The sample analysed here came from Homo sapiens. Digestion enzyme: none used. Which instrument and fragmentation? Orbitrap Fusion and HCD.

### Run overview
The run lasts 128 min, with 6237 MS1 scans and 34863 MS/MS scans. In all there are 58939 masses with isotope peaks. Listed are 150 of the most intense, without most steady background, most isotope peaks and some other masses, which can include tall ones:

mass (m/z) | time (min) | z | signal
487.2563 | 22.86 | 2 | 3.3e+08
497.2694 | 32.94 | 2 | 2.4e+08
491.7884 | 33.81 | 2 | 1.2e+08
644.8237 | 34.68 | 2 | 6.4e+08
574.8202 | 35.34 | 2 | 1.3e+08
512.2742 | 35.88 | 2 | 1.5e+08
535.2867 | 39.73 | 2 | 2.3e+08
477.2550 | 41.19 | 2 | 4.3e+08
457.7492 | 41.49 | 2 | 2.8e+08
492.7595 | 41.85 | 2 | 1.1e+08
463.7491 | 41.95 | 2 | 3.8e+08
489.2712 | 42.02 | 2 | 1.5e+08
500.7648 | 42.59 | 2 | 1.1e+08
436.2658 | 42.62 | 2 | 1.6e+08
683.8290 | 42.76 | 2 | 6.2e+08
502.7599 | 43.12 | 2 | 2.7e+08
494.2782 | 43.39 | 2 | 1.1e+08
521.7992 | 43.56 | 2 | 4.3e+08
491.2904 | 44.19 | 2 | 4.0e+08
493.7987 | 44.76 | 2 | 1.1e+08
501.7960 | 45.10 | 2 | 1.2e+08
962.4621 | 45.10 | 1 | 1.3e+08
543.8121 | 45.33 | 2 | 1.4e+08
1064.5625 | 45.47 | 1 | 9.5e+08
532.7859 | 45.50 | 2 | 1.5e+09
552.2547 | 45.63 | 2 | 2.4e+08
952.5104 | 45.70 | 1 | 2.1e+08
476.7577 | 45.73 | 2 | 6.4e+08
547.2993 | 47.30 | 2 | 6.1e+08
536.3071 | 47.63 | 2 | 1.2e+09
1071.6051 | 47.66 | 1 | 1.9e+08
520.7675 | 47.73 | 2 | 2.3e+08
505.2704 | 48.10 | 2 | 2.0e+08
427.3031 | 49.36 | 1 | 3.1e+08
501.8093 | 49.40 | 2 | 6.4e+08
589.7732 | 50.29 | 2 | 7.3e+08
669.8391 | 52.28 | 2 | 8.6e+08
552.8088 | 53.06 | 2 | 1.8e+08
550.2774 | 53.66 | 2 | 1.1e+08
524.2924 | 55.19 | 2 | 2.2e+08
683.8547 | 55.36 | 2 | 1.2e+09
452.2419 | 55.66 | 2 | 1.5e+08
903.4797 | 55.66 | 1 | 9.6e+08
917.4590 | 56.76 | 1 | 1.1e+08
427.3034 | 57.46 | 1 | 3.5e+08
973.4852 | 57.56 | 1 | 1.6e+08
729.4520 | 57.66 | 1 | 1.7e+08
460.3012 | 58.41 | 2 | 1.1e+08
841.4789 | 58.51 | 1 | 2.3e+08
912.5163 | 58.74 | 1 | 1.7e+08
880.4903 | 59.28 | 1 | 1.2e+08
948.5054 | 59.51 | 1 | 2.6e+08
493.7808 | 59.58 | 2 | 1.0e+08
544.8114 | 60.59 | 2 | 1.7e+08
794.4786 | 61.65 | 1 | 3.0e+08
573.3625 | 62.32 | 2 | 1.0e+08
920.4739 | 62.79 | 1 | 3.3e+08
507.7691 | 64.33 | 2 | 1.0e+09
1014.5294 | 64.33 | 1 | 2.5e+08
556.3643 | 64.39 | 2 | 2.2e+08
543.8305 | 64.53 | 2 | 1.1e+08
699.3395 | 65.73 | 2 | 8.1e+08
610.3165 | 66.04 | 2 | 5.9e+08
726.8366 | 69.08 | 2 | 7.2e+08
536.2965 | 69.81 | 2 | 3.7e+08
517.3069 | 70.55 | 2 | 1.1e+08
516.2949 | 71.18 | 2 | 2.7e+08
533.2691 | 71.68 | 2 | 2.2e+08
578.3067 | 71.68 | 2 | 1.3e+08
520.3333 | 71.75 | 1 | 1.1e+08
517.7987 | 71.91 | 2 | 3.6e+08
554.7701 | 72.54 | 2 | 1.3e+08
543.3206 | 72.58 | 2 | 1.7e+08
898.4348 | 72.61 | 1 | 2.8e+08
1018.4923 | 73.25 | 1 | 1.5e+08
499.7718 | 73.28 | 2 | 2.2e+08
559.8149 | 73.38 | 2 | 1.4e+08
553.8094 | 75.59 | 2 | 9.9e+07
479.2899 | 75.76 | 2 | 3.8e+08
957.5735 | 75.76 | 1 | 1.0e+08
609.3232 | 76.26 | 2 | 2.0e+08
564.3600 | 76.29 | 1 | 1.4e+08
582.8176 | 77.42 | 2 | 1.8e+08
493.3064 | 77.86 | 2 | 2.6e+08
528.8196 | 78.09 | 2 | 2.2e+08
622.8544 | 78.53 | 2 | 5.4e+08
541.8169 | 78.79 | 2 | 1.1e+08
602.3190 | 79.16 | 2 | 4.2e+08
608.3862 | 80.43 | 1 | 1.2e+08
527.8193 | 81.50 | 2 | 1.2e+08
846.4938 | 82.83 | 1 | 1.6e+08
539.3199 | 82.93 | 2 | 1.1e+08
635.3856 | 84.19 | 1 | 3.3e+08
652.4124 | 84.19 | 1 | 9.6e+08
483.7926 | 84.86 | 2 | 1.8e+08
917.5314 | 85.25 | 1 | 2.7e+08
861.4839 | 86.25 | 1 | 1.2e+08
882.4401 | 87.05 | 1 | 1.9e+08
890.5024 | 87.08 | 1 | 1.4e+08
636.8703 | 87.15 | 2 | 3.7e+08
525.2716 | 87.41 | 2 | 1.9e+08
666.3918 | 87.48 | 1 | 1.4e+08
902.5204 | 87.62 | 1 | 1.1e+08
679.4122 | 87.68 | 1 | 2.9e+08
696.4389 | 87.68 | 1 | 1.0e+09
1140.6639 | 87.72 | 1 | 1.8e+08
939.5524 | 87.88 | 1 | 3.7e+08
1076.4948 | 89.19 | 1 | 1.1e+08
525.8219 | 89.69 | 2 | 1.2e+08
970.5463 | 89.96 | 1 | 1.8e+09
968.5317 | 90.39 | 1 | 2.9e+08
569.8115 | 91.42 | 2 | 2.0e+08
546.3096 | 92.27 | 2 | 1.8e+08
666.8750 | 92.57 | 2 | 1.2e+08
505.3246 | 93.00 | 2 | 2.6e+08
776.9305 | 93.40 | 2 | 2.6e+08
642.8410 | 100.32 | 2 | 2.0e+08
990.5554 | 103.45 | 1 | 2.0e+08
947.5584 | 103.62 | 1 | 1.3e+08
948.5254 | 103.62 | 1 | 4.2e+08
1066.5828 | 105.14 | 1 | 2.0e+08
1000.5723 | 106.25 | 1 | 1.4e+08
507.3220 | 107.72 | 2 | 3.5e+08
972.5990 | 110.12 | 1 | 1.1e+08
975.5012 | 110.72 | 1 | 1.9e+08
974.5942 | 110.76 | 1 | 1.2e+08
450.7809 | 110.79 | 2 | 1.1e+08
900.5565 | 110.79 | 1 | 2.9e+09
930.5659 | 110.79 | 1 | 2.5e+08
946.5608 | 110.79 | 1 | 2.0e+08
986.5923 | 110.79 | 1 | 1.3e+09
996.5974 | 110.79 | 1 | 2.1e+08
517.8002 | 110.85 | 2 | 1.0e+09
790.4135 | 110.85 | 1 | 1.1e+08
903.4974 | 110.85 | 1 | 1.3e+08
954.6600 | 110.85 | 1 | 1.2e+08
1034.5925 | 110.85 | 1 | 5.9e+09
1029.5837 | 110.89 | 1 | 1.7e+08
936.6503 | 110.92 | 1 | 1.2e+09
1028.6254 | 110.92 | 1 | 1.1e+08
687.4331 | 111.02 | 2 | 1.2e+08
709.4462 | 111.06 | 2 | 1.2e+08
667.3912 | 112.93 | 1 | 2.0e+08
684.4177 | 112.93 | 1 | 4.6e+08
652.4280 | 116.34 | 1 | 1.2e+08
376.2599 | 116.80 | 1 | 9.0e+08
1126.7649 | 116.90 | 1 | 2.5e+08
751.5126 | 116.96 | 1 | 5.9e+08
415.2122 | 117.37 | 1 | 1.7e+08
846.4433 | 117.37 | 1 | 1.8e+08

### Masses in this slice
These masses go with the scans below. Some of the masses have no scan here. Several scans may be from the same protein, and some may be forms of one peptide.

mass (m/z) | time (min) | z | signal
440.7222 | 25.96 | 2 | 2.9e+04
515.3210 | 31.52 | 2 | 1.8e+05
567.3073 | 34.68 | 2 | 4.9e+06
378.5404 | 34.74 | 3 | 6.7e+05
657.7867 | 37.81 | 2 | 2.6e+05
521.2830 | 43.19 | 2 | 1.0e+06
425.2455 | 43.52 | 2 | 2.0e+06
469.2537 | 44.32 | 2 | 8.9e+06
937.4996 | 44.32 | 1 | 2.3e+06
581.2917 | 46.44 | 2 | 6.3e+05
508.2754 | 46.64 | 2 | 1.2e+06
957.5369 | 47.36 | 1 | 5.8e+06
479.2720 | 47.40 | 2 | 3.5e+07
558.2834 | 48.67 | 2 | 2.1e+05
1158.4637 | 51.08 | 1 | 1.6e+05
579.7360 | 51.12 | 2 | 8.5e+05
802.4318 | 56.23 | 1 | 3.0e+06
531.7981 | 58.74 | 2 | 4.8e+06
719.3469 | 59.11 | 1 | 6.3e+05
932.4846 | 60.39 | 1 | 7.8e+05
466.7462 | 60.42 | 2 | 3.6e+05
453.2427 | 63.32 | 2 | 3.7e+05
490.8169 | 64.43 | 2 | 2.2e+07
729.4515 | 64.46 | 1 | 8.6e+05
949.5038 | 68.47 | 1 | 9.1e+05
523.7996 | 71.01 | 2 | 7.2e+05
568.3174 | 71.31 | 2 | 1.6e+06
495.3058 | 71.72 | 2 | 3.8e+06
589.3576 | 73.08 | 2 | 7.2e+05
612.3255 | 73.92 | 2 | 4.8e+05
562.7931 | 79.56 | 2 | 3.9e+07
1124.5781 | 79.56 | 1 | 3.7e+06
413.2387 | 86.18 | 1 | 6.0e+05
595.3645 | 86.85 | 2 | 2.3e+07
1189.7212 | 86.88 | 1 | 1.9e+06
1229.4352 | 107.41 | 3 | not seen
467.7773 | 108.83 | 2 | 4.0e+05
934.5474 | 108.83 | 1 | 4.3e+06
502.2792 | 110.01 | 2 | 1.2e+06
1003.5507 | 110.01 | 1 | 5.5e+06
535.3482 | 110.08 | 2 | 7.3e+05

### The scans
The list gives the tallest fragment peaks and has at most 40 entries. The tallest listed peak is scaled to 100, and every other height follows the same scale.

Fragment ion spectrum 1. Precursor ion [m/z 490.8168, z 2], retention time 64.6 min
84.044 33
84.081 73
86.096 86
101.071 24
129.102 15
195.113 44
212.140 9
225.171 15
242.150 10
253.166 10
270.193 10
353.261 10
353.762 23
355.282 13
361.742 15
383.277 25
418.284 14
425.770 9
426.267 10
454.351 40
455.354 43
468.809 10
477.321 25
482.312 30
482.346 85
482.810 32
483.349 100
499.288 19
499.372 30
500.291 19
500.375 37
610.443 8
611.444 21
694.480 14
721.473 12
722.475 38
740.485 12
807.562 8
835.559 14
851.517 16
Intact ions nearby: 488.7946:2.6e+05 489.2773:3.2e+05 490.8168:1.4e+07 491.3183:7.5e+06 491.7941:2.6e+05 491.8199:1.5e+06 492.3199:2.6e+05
First choice: RLIVLPNGV (confidence 85%)
Source protein: Immunoglobulin superfamily DCC subclass member 4 (IGDCC4, Q8TDY8)
Peak labels: 86.096 imm(L/I) | 253.166 b2-NH3 | 270.193 b2 | 355.282 a3 | 383.277 b3 | 454.351 a4 | 482.312 precursor-NH3 2+ | 482.346 b4 | 482.810 precursor-NH3 2+ 13C | 499.288 y5

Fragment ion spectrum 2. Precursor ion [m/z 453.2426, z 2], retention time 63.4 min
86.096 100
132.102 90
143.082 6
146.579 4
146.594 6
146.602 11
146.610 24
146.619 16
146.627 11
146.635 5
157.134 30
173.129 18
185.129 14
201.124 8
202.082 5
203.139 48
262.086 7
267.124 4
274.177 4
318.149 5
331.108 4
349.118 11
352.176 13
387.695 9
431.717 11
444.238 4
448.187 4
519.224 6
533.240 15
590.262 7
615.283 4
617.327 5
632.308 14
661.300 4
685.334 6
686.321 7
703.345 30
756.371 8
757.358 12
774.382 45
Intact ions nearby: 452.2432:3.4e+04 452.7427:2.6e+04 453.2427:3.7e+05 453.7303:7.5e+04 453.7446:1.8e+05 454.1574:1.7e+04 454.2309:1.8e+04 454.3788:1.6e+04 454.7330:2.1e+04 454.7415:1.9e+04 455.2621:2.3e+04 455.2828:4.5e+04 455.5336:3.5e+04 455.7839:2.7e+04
First choice: KEM[+15.9949]QVAAL (confidence 40%); else ALSNM[+15.9949]VAAL (confidence 35%)
Peak labels (best match): 86.096 imm(L/I) | 132.102 y1 | 143.082 AA internal | 185.129 y2-H2O | 203.139 y2 | 267.124 b4 2+ | 274.177 y3 | 352.176 b6 2+ | 387.695 b7 2+ | 444.238 precursor-H2O 2+ | 533.240 b4 | 615.283 b5-NH3 | 632.308 b5 | 685.334 b6-H2O | 686.321 b6-NH3 | 703.345 b6 | 756.371 b7-H2O | 757.358 b7-NH3 | 774.382 b7

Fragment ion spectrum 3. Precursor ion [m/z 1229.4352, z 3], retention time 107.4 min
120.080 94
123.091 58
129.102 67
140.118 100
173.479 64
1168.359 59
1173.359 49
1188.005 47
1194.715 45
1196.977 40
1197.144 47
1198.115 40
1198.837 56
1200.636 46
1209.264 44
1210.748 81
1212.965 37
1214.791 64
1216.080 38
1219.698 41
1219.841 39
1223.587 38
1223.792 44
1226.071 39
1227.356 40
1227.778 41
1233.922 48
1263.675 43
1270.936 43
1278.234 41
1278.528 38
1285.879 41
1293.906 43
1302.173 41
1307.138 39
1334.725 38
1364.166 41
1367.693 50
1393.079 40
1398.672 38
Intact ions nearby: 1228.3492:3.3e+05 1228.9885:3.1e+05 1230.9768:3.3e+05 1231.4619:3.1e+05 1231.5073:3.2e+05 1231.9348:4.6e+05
First choice: not identified

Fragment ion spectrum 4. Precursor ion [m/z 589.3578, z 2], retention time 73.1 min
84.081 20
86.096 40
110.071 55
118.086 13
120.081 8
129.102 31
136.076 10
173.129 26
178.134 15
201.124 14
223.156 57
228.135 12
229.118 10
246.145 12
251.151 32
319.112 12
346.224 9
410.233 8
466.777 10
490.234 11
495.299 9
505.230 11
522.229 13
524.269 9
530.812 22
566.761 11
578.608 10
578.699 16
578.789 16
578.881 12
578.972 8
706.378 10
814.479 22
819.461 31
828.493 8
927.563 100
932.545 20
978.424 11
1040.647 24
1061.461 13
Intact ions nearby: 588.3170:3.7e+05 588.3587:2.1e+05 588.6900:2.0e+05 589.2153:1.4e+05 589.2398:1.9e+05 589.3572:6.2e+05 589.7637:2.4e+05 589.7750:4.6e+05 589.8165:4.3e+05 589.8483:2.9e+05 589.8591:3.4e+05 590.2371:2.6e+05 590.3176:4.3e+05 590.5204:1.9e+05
First choice: HILGIRDLAAV (confidence 99%)
Source protein: Fatty acid synthase (FASN, P49327)
Peak labels: 86.096 imm(L/I) | 110.071 imm(H) | 118.086 y1 | 201.124 DL-CO internal | 223.156 a2 | 229.118 DL internal | 251.151 b2 | 346.224 b3-H2O | 495.299 b9 2+ | 530.812 b10 2+ | 814.479 y8 | 927.563 y9 | 1040.647 y10

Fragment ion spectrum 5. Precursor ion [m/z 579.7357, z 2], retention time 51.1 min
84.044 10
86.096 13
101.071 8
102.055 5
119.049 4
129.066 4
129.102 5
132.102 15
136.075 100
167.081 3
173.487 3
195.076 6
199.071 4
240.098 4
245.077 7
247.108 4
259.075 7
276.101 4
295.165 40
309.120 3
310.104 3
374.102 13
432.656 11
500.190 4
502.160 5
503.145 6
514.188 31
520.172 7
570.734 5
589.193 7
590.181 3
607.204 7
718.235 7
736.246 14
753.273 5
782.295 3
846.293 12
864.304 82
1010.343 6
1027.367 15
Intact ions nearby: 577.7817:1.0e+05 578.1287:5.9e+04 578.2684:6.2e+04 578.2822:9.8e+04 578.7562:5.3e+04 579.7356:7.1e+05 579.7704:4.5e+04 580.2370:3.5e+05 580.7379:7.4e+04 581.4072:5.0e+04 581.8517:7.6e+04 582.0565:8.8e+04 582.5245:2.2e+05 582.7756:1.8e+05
First choice: QM[+15.9949]DESEQYL (confidence 99%)
Source protein: Kinesin-associated protein 3 (KIFAP3, Q92845)
Peak labels: 84.044 imm(E-H2O) | 86.096 imm(L/I) | 101.071 a1 | 102.055 imm(E) | 132.102 y1 | 136.075 imm(Y) | 245.077 DE internal | 259.075 b2-NH3 | 276.101 b2 | 295.165 y2 | 374.102 b3-NH3 | 502.160 b4-H2O | 503.145 b4-NH3 | 520.172 b4 | 570.734 precursor-H2O 2+ | 589.193 b5-H2O | 590.181 b5-NH3 | 607.204 b5 | 718.235 b6-H2O | 736.246 b6 | 846.293 b7-H2O | 864.304 b7 | 1010.343 b8-NH3 | 1027.367 b8

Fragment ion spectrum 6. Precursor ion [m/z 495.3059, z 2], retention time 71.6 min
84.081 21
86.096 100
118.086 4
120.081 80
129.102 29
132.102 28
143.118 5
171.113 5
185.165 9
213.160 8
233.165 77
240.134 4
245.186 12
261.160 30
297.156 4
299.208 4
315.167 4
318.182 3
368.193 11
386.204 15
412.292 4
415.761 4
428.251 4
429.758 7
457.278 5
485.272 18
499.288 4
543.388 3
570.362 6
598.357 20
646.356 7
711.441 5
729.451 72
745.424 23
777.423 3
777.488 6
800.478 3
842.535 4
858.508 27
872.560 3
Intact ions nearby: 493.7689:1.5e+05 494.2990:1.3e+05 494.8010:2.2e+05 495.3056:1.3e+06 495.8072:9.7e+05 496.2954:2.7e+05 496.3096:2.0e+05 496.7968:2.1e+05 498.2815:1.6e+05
First choice: FIGEKAVLL (confidence 99%)
Source protein: RNA-binding protein 34 (RBM34, P42696)
Peak labels: 84.081 imm(K-NH3) | 86.096 imm(L/I) | 120.081 imm(F) | 132.102 y1 | 143.118 IG-CO internal | 171.113 IG internal | 185.165 VL-CO internal | 213.160 VL internal | 233.165 a2 | 245.186 y2 | 261.160 b2 | 299.208 KAV internal | 315.167 b6-NH3 2+ | 318.182 b3 | 386.204 GEKA internal | 412.292 KAVL internal | 428.251 IGEK internal | 429.758 b8 2+ | 543.388 y5 | 646.356 b6 | 711.441 y7-H2O | 729.451 y7 | 745.424 b7 | 842.535 y8 | 858.508 b8

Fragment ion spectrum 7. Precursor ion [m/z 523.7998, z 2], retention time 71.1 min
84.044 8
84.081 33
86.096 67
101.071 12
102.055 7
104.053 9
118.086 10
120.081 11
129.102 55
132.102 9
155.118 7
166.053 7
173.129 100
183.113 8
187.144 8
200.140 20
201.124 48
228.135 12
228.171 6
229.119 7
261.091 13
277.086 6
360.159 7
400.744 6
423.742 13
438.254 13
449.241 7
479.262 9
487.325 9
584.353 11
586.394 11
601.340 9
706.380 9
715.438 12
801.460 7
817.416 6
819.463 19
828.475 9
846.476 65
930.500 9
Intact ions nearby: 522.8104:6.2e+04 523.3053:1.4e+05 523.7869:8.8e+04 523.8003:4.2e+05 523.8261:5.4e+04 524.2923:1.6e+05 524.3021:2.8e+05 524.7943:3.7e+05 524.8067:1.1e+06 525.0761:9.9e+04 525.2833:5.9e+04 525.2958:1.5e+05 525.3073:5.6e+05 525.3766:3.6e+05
First choice: TVMEVKLNL (confidence 99%)
Source protein: pre-mRNA 3' end processing protein WDR33 (WDR33, Q9C0J8)
Peak labels: 84.044 imm(E-H2O) | 84.081 imm(K-NH3) | 86.096 imm(L/I) | 102.055 imm(E) | 104.053 imm(M) | 132.102 y1 | 173.129 a2 | 183.113 b2-H2O | 201.124 b2 | 228.135 y2-H2O | 228.171 VK internal | 229.119 y2-NH3 | 261.091 ME internal | 360.159 VME internal | 423.742 y7 2+ | 487.325 y4 | 586.394 y5 | 715.438 y6 | 801.460 b7 | 828.475 y7-H2O | 846.476 y7

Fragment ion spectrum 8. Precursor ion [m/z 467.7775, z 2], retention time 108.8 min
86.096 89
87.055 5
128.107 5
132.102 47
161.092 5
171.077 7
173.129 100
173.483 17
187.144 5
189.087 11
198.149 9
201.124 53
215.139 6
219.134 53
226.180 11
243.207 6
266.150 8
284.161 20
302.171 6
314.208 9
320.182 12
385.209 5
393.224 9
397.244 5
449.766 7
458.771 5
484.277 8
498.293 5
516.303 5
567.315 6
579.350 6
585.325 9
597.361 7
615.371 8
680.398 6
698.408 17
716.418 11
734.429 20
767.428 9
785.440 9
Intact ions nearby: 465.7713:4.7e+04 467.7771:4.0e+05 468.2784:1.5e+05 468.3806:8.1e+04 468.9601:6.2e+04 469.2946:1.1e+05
First choice: SILSTLTSL (confidence 99%)
Source protein: Transmembrane protein 41A (TMEM41A, Q96HV5)
Peak labels: 86.096 imm(L/I) | 132.102 y1 | 161.092 ST-CO internal | 171.077 ST-H2O internal | 173.129 a2 | 187.144 TL-CO internal | 189.087 ST internal | 201.124 b2 | 215.139 TL internal | 219.134 y2 | 302.171 y3-H2O | 314.208 b3 | 320.182 y3 | 458.771 precursor-H2O 2+ | 484.277 b5-H2O | 516.303 y5-H2O | 597.361 b6-H2O | 615.371 b6 | 698.408 b7-H2O | 716.418 b7 | 734.429 y7 | 785.440 b8-H2O

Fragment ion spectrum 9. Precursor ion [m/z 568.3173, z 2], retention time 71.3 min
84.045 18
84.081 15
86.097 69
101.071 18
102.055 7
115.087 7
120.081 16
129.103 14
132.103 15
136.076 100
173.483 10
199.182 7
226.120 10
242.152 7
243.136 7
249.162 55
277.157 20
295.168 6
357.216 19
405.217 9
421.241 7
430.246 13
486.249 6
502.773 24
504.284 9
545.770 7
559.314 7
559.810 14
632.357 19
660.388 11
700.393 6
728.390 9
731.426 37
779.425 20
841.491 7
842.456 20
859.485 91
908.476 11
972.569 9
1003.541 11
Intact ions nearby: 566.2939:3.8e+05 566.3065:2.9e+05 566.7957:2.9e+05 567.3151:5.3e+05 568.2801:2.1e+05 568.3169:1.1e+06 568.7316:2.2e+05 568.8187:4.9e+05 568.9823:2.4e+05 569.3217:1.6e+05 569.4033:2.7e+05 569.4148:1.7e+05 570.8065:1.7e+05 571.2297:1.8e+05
First choice: YLQARFPQL (confidence 99%)
Source protein: Fatty acid synthase (FASN, P49327)
Peak labels: 84.045 imm(Q-NH3) | 86.097 imm(L/I) | 101.071 imm(Q) | 120.081 imm(F) | 132.103 y1 | 136.076 imm(Y) | 226.120 PQ internal | 242.152 y2-H2O | 243.136 y2-NH3 | 249.162 a2 | 277.157 b2 | 357.216 y3 | 405.217 b3 | 430.246 y7 2+ | 502.773 b8 2+ | 504.284 y4 | 559.314 precursor-H2O 2+ | 559.810 precursor-NH3 2+ | 632.357 b5 | 660.388 y5 | 731.426 y6 | 779.425 b6 | 842.456 y7-NH3 | 859.485 y7 | 972.569 y8

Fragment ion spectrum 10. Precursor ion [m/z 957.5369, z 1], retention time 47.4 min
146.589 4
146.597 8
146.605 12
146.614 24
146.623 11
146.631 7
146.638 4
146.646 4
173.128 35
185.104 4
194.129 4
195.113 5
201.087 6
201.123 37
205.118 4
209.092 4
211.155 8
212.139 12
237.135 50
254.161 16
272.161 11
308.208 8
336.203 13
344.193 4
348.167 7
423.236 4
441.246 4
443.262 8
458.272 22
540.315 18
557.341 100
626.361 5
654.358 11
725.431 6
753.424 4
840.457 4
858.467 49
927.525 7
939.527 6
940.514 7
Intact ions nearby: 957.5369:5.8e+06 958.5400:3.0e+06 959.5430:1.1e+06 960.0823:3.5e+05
First choice: SLAEPRVSV (confidence 99%)
Source protein: Fatty acid synthase (FASN, P49327)
Peak labels: 173.128 a2 | 201.087 AE internal | 201.123 b2 | 205.118 y2 | 254.161 PR internal | 272.161 b3 | 443.262 y4-NH3 | 540.315 y5-NH3 | 557.341 y5 | 626.361 a6 | 654.358 b6 | 725.431 a7 | 753.424 b7 | 840.457 b8 | 939.527 precursor-H2O | 940.514 precursor-NH3

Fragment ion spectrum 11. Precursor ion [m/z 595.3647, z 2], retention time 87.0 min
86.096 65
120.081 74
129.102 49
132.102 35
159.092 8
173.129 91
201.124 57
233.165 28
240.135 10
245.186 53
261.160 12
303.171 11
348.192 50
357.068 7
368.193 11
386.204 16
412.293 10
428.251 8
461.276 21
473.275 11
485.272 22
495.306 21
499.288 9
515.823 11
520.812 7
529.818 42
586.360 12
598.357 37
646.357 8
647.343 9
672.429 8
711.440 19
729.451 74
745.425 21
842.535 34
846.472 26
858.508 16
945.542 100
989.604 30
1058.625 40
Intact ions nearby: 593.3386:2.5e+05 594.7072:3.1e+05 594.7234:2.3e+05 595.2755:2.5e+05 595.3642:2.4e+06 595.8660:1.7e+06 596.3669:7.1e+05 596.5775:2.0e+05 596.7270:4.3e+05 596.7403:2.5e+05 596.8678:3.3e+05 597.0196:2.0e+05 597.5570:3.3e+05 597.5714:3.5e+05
Compared with scan 6, this peptide measures about 200.12 Da heavier. Recurring here: that scan's y1, y2, y7 and y8. Shifted by that mass, divided by the ion's charge: scan 6's b2 to 461.276 (b4 here), b6 to 846.472 (b8 here), b7 to 945.542 (b9 here), b8 to 1058.625 (b10 here), b8 2+ to 529.818 (b10 2+ here).
First choice: SLFIGEKAVLL (confidence 99%)
Source protein: RNA-binding protein 34 (RBM34, P42696)
Peak labels: 86.096 imm(L/I) | 120.081 imm(F) | 132.102 y1 | 173.129 a2 | 201.124 b2 | 233.165 LF-CO internal | 245.186 y2 | 261.160 LF internal | 348.192 b3 | 386.204 GEKA internal | 412.293 KAVL internal | 428.251 IGEK internal | 461.276 b4 | 473.275 b9 2+ | 495.306 y9 2+ | 520.812 b10-H2O 2+ | 529.818 b10 2+ | 586.360 precursor-H2O 2+ | 647.343 b6 | 672.429 y6 | 711.440 y7-H2O | 729.451 y7 | 842.535 y8 | 846.472 b8 | 945.542 b9 | 989.604 y9 | 1058.625 b10

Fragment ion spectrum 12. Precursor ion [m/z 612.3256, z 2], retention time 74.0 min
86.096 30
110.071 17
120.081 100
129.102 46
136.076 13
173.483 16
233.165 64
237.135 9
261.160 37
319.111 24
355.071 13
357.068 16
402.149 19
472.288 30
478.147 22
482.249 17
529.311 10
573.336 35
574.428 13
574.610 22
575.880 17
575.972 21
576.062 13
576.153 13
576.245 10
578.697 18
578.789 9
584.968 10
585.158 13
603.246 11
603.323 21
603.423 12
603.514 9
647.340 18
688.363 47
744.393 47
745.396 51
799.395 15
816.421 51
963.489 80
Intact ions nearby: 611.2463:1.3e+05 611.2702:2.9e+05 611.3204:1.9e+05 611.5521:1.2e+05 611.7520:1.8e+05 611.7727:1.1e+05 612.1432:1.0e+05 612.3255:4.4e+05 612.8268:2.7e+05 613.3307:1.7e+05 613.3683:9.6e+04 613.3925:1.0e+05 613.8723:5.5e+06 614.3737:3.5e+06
First choice: FLFQDTPRSI (confidence 99%)
Source protein: Protein kinase C-binding protein NELL2 (NELL2, Q99435)
Peak labels: 86.096 imm(L/I) | 120.081 imm(F) | 233.165 a2 | 261.160 b2 | 472.288 y4 | 482.249 y8 2+ | 573.336 y5 | 603.323 precursor-H2O 2+ | 688.363 y6 | 799.395 y7-NH3 | 816.421 y7 | 963.489 y8

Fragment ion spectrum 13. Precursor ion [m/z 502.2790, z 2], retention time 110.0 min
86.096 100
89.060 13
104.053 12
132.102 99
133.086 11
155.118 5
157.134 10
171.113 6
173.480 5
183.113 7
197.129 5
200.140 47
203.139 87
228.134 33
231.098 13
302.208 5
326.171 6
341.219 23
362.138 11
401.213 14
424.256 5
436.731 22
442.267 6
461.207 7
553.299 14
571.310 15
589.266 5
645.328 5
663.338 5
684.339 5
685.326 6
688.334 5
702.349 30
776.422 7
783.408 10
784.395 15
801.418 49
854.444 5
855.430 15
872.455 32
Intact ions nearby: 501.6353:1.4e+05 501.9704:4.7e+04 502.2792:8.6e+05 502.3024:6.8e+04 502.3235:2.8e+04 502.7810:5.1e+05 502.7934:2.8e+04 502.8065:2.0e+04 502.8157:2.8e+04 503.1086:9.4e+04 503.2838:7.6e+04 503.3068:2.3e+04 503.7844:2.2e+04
First choice: NLITEMVAL (confidence 99%)
Source protein: Splicing factor 1 (SF1, Q15637)
Peak labels: 86.096 imm(L/I) | 104.053 imm(M) | 132.102 y1 | 171.113 VA internal | 200.140 a2 | 203.139 y2 | 228.134 b2 | 231.098 TE internal | 302.208 y3 | 341.219 b3 | 362.138 TEM internal | 424.256 b4-H2O | 442.267 b4 | 461.207 TEMV internal | 553.299 b5-H2O | 571.310 b5 | 645.328 y6-H2O | 663.338 y6 | 684.339 b6-H2O | 685.326 b6-NH3 | 702.349 b6 | 776.422 y7 | 783.408 b7-H2O | 784.395 b7-NH3 | 801.418 b7 | 854.444 b8-H2O | 855.430 b8-NH3 | 872.455 b8

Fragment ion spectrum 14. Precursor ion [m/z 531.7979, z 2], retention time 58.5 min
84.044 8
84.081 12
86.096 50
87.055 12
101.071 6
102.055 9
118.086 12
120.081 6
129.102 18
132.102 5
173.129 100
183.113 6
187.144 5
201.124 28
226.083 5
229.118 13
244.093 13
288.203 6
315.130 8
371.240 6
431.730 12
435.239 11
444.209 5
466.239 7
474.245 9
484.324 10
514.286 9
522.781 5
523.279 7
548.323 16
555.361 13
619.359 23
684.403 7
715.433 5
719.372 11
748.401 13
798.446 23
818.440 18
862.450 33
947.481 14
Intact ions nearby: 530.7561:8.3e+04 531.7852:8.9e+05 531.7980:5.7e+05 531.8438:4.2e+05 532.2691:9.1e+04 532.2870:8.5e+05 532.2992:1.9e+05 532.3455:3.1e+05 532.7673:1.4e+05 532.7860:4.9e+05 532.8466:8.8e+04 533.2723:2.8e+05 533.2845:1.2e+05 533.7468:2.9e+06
Relative to scan 7, the neutral mass is about 16.00 Da heavier. The peaks in common include scan 7's b2, y1 and y6. Moved by the same mass, divided by the ion's charge: that scan's y7 2+ to 431.730.
First choice: TVM[+15.9949]EVKLNL (confidence 90%)
Source protein: pre-mRNA 3' end processing protein WDR33 (WDR33, Q9C0J8)
Peak labels: 84.044 imm(E-H2O) | 84.081 imm(K-NH3) | 86.096 imm(L/I) | 87.055 imm(N) | 102.055 imm(E) | 132.102 y1 | 173.129 a2 | 183.113 b2-H2O | 201.124 b2 | 229.118 y2-NH3 | 431.730 y7 2+ | 523.279 precursor-NH3 2+ | 715.433 y6
Probable co-eluting peptide: SLNEAIM[+15.9949]RL, charge 2, m/z 531.79; its peaks: 288.203 y2 | 435.239 y3 | 444.209 b4 | 548.323 y4 | 619.359 y5 | 748.401 y6 | 862.450 y7

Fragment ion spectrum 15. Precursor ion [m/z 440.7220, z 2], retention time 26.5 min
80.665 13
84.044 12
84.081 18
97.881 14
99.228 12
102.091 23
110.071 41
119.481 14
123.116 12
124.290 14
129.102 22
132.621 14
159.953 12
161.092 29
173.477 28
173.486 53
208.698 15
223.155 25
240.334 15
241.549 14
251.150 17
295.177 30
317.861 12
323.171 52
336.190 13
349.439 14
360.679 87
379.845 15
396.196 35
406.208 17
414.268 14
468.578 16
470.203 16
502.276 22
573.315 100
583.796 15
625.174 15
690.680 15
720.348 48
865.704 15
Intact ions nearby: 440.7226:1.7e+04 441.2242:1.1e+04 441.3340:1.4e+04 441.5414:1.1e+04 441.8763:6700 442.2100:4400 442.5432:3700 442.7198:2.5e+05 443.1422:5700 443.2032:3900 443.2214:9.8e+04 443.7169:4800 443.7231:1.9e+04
First choice: HLPPGAM[+15.9949]AA (confidence 99%)
Source protein: Fatty acid synthase (FASN, P49327)
Peak labels: 110.071 imm(H) | 161.092 y2 | 223.155 a2 | 251.150 b2 | 323.171 PPGA internal | 360.679 b7 2+ | 396.196 b8 2+ | 470.203 PPGAM[+15.9949] internal | 502.276 b5 | 573.315 b6 | 720.348 b7

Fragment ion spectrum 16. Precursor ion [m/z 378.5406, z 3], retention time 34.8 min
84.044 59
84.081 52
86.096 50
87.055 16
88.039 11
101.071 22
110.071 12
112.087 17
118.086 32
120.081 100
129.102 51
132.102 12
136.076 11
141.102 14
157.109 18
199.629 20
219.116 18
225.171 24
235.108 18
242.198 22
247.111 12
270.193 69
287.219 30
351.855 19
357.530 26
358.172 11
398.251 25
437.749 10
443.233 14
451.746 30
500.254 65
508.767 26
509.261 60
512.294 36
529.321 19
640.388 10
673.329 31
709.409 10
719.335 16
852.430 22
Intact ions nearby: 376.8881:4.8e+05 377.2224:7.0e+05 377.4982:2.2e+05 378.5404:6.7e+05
First choice: RLQGGKDFNV (confidence 99%)
Source protein: PDZ and LIM domain protein 7 (PDLIM7, Q9NR12)
Peak labels: 84.044 imm(Q-NH3) | 84.081 imm(K-NH3) | 86.096 imm(L/I) | 87.055 imm(N) | 88.039 imm(D) | 101.071 imm(Q) | 112.087 imm(R-NH3) | 118.086 y1 | 120.081 imm(F) | 199.629 b3 2+ | 242.198 a2 | 270.193 b2 | 358.172 GGKD internal | 398.251 b3 | 443.233 b8-NH3 2+ | 451.746 b8 2+ | 500.254 b9-NH3 2+ | 508.767 b9 2+ | 512.294 b5 | 640.388 b6 | 719.335 y7-NH3

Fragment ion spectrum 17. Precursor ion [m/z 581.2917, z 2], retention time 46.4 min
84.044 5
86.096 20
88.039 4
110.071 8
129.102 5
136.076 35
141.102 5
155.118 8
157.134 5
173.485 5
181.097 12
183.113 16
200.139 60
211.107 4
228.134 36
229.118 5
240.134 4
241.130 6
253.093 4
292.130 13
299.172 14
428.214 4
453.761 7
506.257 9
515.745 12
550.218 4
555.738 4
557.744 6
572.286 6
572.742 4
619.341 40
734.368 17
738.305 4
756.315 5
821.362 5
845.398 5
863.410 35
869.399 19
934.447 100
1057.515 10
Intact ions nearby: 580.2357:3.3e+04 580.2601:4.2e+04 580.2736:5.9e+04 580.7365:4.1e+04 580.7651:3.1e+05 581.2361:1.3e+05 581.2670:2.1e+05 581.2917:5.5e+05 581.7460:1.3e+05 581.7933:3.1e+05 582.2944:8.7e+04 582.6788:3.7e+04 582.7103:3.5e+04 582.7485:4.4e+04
First choice: NLAEDTRTEL (confidence 99%)
Source protein: Kinesin-associated protein 3 (KIFAP3, Q92845)
Peak labels: 84.044 imm(E-H2O) | 86.096 imm(L/I) | 88.039 imm(D) | 200.139 a2 | 211.107 b2-NH3 | 228.134 b2 | 299.172 b3 | 428.214 b4 | 515.745 b9 2+ | 572.286 precursor-H2O 2+ | 619.341 y5 | 734.368 y6 | 845.398 y7-H2O | 863.410 y7 | 934.447 y8

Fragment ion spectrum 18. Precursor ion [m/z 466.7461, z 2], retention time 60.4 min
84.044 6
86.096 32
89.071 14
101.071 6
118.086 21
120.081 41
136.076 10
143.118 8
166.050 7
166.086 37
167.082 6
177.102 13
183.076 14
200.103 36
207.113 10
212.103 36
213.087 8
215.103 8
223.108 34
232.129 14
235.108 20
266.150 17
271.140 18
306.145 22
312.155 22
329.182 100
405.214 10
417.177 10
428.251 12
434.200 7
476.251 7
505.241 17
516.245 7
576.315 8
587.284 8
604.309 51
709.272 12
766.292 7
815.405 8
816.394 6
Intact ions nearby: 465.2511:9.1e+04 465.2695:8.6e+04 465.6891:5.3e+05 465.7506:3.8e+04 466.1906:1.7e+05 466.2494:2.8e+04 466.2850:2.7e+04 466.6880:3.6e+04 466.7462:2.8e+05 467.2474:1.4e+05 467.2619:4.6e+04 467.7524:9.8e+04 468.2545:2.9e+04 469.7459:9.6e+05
First choice: AQAYAVPNV (confidence 99%)
Source protein: SLC35A4 upstream open reading frame protein (SLC35A4, L0R6Q1)
Peak labels: 84.044 imm(Q-NH3) | 101.071 imm(Q) | 118.086 y1 | 136.076 imm(Y) | 183.076 b2-NH3 | 200.103 b2 | 207.113 AY-CO internal | 212.103 PN internal | 215.103 y2-NH3 | 232.129 y2 | 235.108 AY internal | 271.140 b3 | 306.145 AYA internal | 312.155 y3-NH3 | 329.182 y3 | 405.214 AYAV internal | 417.177 b4-NH3 | 428.251 y4 | 434.200 b4 | 505.241 b5 | 576.315 a6 | 587.284 b6-NH3 | 604.309 b6 | 815.405 b8

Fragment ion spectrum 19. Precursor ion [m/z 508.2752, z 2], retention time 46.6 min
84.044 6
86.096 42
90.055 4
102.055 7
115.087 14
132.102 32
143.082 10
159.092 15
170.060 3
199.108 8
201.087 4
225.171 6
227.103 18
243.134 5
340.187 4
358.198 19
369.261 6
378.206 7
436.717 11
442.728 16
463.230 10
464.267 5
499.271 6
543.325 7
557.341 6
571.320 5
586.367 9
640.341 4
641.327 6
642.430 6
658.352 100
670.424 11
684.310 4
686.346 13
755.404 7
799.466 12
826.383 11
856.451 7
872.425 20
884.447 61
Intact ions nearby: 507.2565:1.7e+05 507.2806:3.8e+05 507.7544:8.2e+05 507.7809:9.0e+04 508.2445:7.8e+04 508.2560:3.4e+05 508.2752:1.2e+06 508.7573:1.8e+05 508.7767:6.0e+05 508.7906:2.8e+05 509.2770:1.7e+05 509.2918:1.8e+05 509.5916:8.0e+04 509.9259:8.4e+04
First choice: RLVSSDPEI (confidence 99%)
Source protein: Nuclear migration protein nudC (NUDC, Q9Y266)
Peak labels: 84.044 imm(E-H2O) | 86.096 imm(L/I) | 102.055 imm(E) | 132.102 y1 | 199.108 PE-CO internal | 227.103 PE internal | 243.134 y2-H2O | 340.187 y3-H2O | 358.198 y3 | 369.261 b3 | 378.206 b7 2+ | 442.728 b8 2+ | 499.271 precursor-H2O 2+ | 543.325 b5 | 640.341 b6-H2O | 641.327 b6-NH3 | 658.352 b6 | 755.404 b7 | 856.451 a8 | 884.447 b8

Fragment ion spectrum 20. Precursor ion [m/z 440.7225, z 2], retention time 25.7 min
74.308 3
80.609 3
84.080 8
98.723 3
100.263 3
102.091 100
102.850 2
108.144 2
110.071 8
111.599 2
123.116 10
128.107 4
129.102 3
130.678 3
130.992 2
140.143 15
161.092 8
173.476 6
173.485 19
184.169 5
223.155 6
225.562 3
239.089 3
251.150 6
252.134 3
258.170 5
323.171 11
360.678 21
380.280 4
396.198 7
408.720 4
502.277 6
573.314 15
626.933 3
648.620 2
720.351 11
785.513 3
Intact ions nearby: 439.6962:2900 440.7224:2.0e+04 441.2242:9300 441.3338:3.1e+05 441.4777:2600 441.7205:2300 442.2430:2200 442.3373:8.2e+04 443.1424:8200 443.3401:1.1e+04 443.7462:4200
The same precursor as scan 15. The peaks in common include scan 15's b2, b5, b6, b7, b7 2+, b8 2+ and y2.
First choice: HLPPGAM[+15.9949]AA (confidence 99%)
Source protein: Fatty acid synthase (FASN, P49327)
Peak labels: 110.071 imm(H) | 161.092 y2 | 223.155 a2 | 251.150 b2 | 252.134 PPG internal | 323.171 PPGA internal | 360.678 b7 2+ | 396.198 b8 2+ | 408.720 precursor-CH4SO 2+ | 502.277 b5 | 573.314 b6 | 720.351 b7

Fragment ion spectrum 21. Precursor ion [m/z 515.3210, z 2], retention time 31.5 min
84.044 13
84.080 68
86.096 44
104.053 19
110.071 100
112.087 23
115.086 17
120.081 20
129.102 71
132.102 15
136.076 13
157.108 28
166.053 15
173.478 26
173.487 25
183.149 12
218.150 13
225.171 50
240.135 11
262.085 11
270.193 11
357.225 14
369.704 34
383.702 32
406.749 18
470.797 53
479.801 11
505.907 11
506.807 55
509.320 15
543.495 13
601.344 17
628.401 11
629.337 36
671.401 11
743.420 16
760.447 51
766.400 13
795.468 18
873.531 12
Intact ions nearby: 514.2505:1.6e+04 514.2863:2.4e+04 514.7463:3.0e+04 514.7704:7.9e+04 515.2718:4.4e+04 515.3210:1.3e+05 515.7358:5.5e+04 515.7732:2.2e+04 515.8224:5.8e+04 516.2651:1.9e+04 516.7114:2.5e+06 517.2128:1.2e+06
First choice: RLPAAFRKA (confidence 99%)
Source protein: Tubulin epsilon and delta complex protein 2 (TEDC2, Q7L2K0)
Peak labels: 84.080 imm(K-NH3) | 86.096 imm(L/I) | 112.087 imm(R-NH3) | 120.081 imm(F) | 218.150 y2 | 240.135 PAA internal | 270.193 b2 | 357.225 y3-NH3 | 406.749 b7 2+ | 470.797 b8 2+ | 506.807 precursor-NH3 2+ | 509.320 b5 | 671.401 PAAFRK internal | 743.420 y7-NH3 | 760.447 y7 | 795.468 b7-NH3 | 873.531 y8

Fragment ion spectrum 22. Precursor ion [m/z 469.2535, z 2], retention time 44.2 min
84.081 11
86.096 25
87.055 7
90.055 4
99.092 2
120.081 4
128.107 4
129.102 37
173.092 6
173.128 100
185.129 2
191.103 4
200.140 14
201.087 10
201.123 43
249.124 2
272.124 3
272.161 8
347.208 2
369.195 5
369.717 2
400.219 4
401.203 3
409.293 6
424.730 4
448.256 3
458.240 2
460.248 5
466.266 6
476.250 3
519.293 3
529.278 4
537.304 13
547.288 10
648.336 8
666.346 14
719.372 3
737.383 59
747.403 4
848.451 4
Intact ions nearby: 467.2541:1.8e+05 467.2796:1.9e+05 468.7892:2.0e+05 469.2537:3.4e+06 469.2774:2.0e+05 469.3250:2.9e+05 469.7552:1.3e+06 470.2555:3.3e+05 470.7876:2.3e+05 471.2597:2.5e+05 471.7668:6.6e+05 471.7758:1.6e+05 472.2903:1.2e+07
First choice: SLAEAKFTA (confidence 99%)
Source protein: V-type proton ATPase subunit D (ATP6V1D, Q9Y5K8)
Peak labels: 84.081 imm(K-NH3) | 86.096 imm(L/I) | 90.055 y1 | 120.081 imm(F) | 173.092 y2-H2O | 173.128 a2 | 185.129 LA internal | 191.103 y2 | 200.140 AK internal | 201.087 AE internal | 201.123 b2 | 249.124 FT internal | 272.124 AEA internal | 272.161 b3 | 347.208 AKF internal | 369.195 y7 2+ | 400.219 AEAK internal | 401.203 b4 | 424.730 b8 2+ | 448.256 y4-H2O | 460.248 precursor-H2O 2+ | 466.266 y4 | 476.250 EAKF internal | 519.293 y5-H2O | 537.304 y5 | 648.336 y6-H2O | 666.346 y6 | 719.372 y7-H2O | 737.383 y7 | 747.403 b7 | 848.451 b8

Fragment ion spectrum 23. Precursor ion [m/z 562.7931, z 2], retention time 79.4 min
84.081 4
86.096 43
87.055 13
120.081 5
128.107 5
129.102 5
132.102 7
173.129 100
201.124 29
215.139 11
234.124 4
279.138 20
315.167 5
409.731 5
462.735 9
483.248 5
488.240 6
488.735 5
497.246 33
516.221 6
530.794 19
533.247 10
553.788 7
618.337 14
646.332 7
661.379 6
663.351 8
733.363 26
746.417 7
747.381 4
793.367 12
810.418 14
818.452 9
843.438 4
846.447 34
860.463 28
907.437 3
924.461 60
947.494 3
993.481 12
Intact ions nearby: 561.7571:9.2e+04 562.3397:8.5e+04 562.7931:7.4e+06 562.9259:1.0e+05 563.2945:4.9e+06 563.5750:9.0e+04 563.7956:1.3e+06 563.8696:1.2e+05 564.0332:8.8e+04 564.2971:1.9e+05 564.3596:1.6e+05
First choice: SLNFRDIM[+15.9949]L (confidence 99%)
Source protein: Fatty acid synthase (FASN, P49327)
Peak labels: 86.096 imm(L/I) | 87.055 imm(N) | 120.081 imm(F) | 132.102 y1 | 173.129 a2 | 201.124 b2 | 215.139 y2-CH4SO | 279.138 y2 | 315.167 b3 | 462.735 y7 2+ | 488.240 b8-H2O 2+ | 488.735 b8-NH3 2+ | 497.246 b8 2+ | 530.794 precursor-CH4SO 2+ | 533.247 NFRD internal | 553.788 precursor-H2O 2+ | 618.337 b5 | 663.351 y5 | 733.363 b6 | 746.417 y6-CH4SO | 810.418 y6 | 818.452 a7 | 846.447 b7 | 860.463 y7-CH4SO | 907.437 y7-NH3 | 924.461 y7 | 993.481 b8

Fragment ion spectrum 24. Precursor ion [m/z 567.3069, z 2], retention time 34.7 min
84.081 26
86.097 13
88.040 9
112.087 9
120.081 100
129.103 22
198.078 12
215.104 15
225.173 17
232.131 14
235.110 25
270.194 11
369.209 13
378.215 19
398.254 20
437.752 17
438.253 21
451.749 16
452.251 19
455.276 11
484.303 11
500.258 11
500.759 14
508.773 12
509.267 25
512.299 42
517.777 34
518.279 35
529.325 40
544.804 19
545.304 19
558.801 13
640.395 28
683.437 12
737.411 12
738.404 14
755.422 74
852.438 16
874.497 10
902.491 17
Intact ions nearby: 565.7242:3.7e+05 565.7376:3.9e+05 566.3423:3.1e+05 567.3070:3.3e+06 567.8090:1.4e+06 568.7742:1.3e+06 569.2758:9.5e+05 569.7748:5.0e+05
The same neutral mass as scan 16, at another charge and at about the same time. Shared peaks include scan 16's b2, b3, b5, b6, b8 2+ and b9 2+.
First choice: RLQGGKDFNV (confidence 99%)
Source protein: PDZ and LIM domain protein 7 (PDLIM7, Q9NR12)
Peak labels: 84.081 imm(K-NH3) | 86.097 imm(L/I) | 88.040 imm(D) | 112.087 imm(R-NH3) | 120.081 imm(F) | 215.104 y2-NH3 | 232.131 y2 | 270.194 b2 | 369.209 b7-H2O 2+ | 378.215 b7 2+ | 398.254 b3 | 438.253 b4-NH3 | 451.749 b8 2+ | 455.276 b4 | 484.303 a5 | 500.258 b9-NH3 2+ | 508.773 b9 2+ | 512.299 b5 | 558.801 precursor-NH3 2+ | 640.395 b6 | 737.411 b7-H2O | 755.422 b7 | 874.497 a8 | 902.491 b8

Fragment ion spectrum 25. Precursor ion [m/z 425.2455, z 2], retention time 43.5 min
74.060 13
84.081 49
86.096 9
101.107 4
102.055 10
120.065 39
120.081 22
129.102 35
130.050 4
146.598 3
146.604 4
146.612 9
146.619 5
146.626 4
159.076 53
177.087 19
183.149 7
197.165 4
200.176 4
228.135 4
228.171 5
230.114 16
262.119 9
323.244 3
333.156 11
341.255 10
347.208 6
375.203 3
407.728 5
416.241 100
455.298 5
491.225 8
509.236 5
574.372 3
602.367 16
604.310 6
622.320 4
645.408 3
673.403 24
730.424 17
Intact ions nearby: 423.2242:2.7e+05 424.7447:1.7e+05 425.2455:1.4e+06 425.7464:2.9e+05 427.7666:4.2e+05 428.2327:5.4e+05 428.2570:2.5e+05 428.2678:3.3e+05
First choice: KVIGGFAGT (confidence 99%)
Source protein: Interferon alpha-inducible protein 27-like protein 1 (IFI27L1, Q96BM0)
Peak labels: 74.060 imm(T) | 84.081 imm(K-NH3) | 86.096 imm(L/I) | 101.107 a1 | 102.055 y1-H2O | 120.065 y1 | 120.081 imm(F) | 159.076 y2-H2O | 177.087 y2 | 200.176 a2 | 228.135 IGG internal | 228.171 b2 | 230.114 y3-H2O | 262.119 GGF internal | 323.244 b3-H2O | 333.156 GGFA internal | 341.255 b3 | 375.203 IGGF internal | 416.241 precursor-H2O 2+ | 455.298 b5 | 491.225 y6-H2O | 509.236 y6 | 574.372 a6 | 602.367 b6 | 604.310 y7-H2O | 622.320 y7 | 645.408 a7 | 673.403 b7 | 730.424 b8

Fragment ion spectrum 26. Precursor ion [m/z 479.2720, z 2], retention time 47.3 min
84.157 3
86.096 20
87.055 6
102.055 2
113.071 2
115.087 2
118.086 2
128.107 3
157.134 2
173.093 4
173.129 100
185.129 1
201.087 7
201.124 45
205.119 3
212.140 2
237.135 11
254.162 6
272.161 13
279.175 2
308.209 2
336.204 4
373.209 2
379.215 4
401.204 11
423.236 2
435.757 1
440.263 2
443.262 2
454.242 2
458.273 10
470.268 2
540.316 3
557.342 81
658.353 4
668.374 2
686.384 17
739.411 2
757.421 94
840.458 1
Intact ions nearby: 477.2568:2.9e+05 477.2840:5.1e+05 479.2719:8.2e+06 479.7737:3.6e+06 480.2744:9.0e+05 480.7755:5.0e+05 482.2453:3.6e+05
Same neutral mass as scan 10, at another charge and at about the same time. Shared peaks include scan 10's b2, b3, b8, y2 and y5.
First choice: SLAEPRVSV (confidence 99%)
Source protein: Fatty acid synthase (FASN, P49327)
Peak labels: 86.096 imm(L/I) | 102.055 imm(E) | 118.086 y1 | 157.134 LA-CO internal | 173.093 AE-CO internal | 173.129 a2 | 185.129 LA internal | 201.087 AE internal | 201.124 b2 | 205.119 y2 | 254.162 PR internal | 272.161 b3 | 279.175 y5 2+ | 373.209 a4 | 379.215 y7 2+ | 401.204 b4 | 435.757 y8 2+ | 440.263 PRVS internal | 443.262 y4-NH3 | 454.242 AEPR internal | 470.268 precursor-H2O 2+ | 540.316 y5-NH3 | 557.342 y5 | 668.374 y6-H2O | 686.384 y6 | 739.411 y7-H2O | 757.421 y7 | 840.458 b8

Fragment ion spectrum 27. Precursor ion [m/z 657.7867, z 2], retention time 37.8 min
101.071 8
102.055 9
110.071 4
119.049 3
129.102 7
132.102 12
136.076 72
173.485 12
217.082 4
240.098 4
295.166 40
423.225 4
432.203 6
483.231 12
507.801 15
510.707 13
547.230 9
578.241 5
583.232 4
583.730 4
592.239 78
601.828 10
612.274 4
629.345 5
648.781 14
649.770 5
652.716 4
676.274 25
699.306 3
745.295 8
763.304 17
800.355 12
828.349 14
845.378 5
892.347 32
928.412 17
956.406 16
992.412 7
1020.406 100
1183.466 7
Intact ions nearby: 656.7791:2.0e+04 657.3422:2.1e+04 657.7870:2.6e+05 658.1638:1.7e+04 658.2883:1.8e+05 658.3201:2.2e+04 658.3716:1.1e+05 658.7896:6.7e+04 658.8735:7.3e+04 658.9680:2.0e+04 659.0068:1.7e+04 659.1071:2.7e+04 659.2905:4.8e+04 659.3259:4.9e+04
Compared with scan 5, the neutral mass is about 156.10 Da heavier. Shared peaks include scan 5's y1 and y2. Moved by the same mass: that scan's b2 to 432.203 (b3 here), b4 to 676.274 (b5 here), b5 to 763.304 (b6 here), b6 to 892.347 (b7 here), b7 to 1020.406 (b8 here).
First choice: RQM[+15.9949]DESEQYL (confidence 99%)
Source protein: Kinesin-associated protein 3 (KIFAP3, Q92845)
Peak labels: 101.071 imm(Q) | 102.055 imm(E) | 132.102 y1 | 136.076 imm(Y) | 217.082 ES internal | 295.166 y2 | 423.225 y3 | 432.203 b3 | 483.231 b4-CH4SO | 510.707 b8 2+ | 547.230 b4 | 583.232 b9-H2O 2+ | 583.730 b9-NH3 2+ | 592.239 b9 2+ | 612.274 b5-CH4SO | 648.781 precursor-H2O 2+ | 676.274 b5 | 699.306 b6-CH4SO | 745.295 b6-H2O | 763.304 b6 | 828.349 b7-CH4SO | 892.347 b7 | 956.406 b8-CH4SO | 992.412 a8 | 1020.406 b8 | 1183.466 b9

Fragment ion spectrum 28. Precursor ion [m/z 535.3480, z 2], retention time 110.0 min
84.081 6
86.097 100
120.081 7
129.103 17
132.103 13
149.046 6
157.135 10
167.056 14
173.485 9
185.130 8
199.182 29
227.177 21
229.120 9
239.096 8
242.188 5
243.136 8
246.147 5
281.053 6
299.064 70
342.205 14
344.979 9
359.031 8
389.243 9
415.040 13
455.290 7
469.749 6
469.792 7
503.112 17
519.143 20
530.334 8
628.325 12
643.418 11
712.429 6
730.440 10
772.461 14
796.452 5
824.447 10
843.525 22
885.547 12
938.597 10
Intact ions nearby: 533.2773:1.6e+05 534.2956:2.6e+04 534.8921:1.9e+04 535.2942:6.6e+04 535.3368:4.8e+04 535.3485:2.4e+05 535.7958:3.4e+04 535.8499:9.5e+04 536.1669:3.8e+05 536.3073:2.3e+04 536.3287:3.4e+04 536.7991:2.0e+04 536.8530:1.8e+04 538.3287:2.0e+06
First choice: LLLDILKEI (confidence 90%); else LLLDILEKL (confidence 10%)
Source protein: Condensin-2 complex subunit G2 (NCAPG2, Q86XI2)
Peak labels (best match): 84.081 imm(K-NH3) | 86.097 imm(L/I) | 132.103 y1 | 199.182 a2 | 227.177 b2 | 229.120 LD internal | 242.188 LK internal | 243.136 y2-H2O | 342.205 LLD internal | 389.243 y3 | 455.290 b4 | 712.429 y6-H2O | 730.440 y6 | 843.525 y7 | 938.597 b8

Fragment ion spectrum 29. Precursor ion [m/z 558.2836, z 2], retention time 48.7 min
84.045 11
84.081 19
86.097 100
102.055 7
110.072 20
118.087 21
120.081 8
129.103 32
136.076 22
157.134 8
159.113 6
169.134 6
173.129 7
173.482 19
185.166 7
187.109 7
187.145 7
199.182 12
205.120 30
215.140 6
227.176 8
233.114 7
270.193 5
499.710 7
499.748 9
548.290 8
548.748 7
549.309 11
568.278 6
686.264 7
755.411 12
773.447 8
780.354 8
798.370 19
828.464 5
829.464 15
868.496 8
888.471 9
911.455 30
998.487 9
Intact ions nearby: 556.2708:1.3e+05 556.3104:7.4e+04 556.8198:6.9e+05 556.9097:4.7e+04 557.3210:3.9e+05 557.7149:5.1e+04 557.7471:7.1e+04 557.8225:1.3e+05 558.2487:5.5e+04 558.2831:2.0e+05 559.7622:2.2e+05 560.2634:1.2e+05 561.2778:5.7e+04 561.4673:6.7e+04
First choice: TLDHTTEISV (confidence 99%)
Source protein: Dystrobrevin beta (DTNB, O60941)
Peak labels: 84.045 imm(E-H2O) | 86.097 imm(L/I) | 102.055 imm(E) | 110.072 imm(H) | 118.087 y1 | 187.109 y2-H2O | 187.145 a2 | 205.120 y2 | 215.140 b2 | 499.748 b9 2+ | 548.290 y5 | 568.278 b5 | 780.354 b7-H2O | 798.370 b7 | 911.455 b8 | 998.487 b9

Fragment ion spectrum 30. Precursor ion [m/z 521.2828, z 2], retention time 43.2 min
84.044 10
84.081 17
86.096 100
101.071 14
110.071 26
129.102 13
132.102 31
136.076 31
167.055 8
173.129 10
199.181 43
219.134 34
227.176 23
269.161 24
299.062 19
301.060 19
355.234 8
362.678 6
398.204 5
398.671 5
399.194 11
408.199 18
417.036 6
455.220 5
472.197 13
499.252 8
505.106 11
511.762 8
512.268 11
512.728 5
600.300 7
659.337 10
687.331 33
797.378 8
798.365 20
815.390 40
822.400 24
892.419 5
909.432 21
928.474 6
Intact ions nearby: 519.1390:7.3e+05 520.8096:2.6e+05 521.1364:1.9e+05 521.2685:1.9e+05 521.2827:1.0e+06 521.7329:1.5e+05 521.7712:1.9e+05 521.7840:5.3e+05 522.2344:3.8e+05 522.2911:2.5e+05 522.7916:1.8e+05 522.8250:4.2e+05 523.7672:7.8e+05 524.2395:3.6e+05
First choice: LLQSTTEHL (confidence 99%)
Source protein: Myomegalin (PDE4DIP, Q5VU43)
Peak labels: 84.044 imm(E-H2O) | 86.096 imm(L/I) | 101.071 imm(Q) | 110.071 imm(H) | 132.102 y1 | 199.181 a2 | 227.176 b2 | 269.161 y2 | 355.234 b3 | 398.204 y3 | 399.194 y7-H2O 2+ | 408.199 y7 2+ | 499.252 y4 | 600.300 y5 | 687.331 y6 | 797.378 y7-H2O | 798.365 y7-NH3 | 815.390 y7 | 928.474 y8

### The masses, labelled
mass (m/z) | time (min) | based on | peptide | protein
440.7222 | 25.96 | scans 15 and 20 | HLPPGAM[+15.9949]AA | FASN
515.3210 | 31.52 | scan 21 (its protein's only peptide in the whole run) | RLPAAFRKA | TEDC2 (rests on one peptide)
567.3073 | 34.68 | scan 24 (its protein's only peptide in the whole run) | RLQGGKDFNV | PDLIM7 (rests on one peptide)
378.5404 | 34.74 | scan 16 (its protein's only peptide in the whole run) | RLQGGKDFNV | PDLIM7 (rests on one peptide)
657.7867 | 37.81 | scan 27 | RQM[+15.9949]DESEQYL | KIFAP3
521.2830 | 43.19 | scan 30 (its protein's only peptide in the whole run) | LLQSTTEHL | PDE4DIP (rests on one peptide)
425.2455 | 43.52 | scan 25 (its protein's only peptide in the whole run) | KVIGGFAGT | IFI27L1 (rests on one peptide)
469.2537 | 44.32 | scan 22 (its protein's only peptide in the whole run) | SLAEAKFTA | ATP6V1D (rests on one peptide)
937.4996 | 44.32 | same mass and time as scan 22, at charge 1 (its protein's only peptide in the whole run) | SLAEAKFTA | ATP6V1D (rests on one peptide)
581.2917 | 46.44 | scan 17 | NLAEDTRTEL | KIFAP3
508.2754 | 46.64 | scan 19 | RLVSSDPEI | NUDC
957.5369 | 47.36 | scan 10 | SLAEPRVSV | FASN
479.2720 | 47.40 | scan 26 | SLAEPRVSV | FASN
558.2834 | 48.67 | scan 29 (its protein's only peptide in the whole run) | TLDHTTEISV | DTNB (rests on one peptide)
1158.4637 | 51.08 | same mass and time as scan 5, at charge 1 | QM[+15.9949]DESEQYL | KIFAP3
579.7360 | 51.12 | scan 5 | QM[+15.9949]DESEQYL | KIFAP3
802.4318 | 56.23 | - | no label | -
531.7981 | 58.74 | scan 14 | TVM[+15.9949]EVKLNL | WDR33
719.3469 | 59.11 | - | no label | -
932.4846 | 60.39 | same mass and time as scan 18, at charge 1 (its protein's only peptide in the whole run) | AQAYAVPNV | SLC35A4 (rests on one peptide)
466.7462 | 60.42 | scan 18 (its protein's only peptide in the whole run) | AQAYAVPNV | SLC35A4 (rests on one peptide)
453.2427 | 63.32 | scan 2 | KEM[+15.9949]QVAAL (only a guess) | -
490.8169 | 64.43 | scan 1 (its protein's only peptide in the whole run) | RLIVLPNGV | IGDCC4 (rests on one peptide)
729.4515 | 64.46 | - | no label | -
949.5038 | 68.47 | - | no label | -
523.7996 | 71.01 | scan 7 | TVMEVKLNL | WDR33
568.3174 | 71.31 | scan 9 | YLQARFPQL | FASN
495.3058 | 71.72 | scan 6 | FIGEKAVLL | RBM34
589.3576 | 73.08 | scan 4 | HILGIRDLAAV | FASN
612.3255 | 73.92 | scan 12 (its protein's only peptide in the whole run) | FLFQDTPRSI | NELL2 (rests on one peptide)
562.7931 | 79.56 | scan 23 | SLNFRDIM[+15.9949]L | FASN
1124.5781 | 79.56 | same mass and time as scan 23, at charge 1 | SLNFRDIM[+15.9949]L | FASN
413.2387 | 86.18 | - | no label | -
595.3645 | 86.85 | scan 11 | SLFIGEKAVLL | RBM34
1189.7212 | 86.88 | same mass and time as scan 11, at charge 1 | SLFIGEKAVLL | RBM34
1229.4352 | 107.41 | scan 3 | no label | -
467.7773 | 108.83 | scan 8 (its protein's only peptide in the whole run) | SILSTLTSL | TMEM41A (rests on one peptide)
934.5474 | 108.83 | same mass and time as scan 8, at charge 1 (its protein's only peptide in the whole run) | SILSTLTSL | TMEM41A (rests on one peptide)
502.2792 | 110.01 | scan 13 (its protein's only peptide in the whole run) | NLITEMVAL | SF1 (rests on one peptide)
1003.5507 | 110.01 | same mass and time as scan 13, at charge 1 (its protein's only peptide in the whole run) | NLITEMVAL | SF1 (rests on one peptide)
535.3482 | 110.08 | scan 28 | LLLDILKEI | NCAPG2

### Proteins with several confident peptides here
- Scans 4, 9, 10, 15, 20, 23 and 26: 5 peptides of Fatty acid synthase (FASN, P49327). These scans cover residues 614-622, 1570-1578, 1707-1715, 2133-2143 and 2500-2508 of its 2511 residues.
- Scans 5, 17 and 27: 3 peptides of Kinesin-associated protein 3 (KIFAP3, Q92845). These scans cover residues 288-297 and 690-699 of its 792 residues.
- Scans 6 and 11: 2 peptides of RNA-binding protein 34 (RBM34, P42696). These scans cover residues 400-410 of its 430 residues.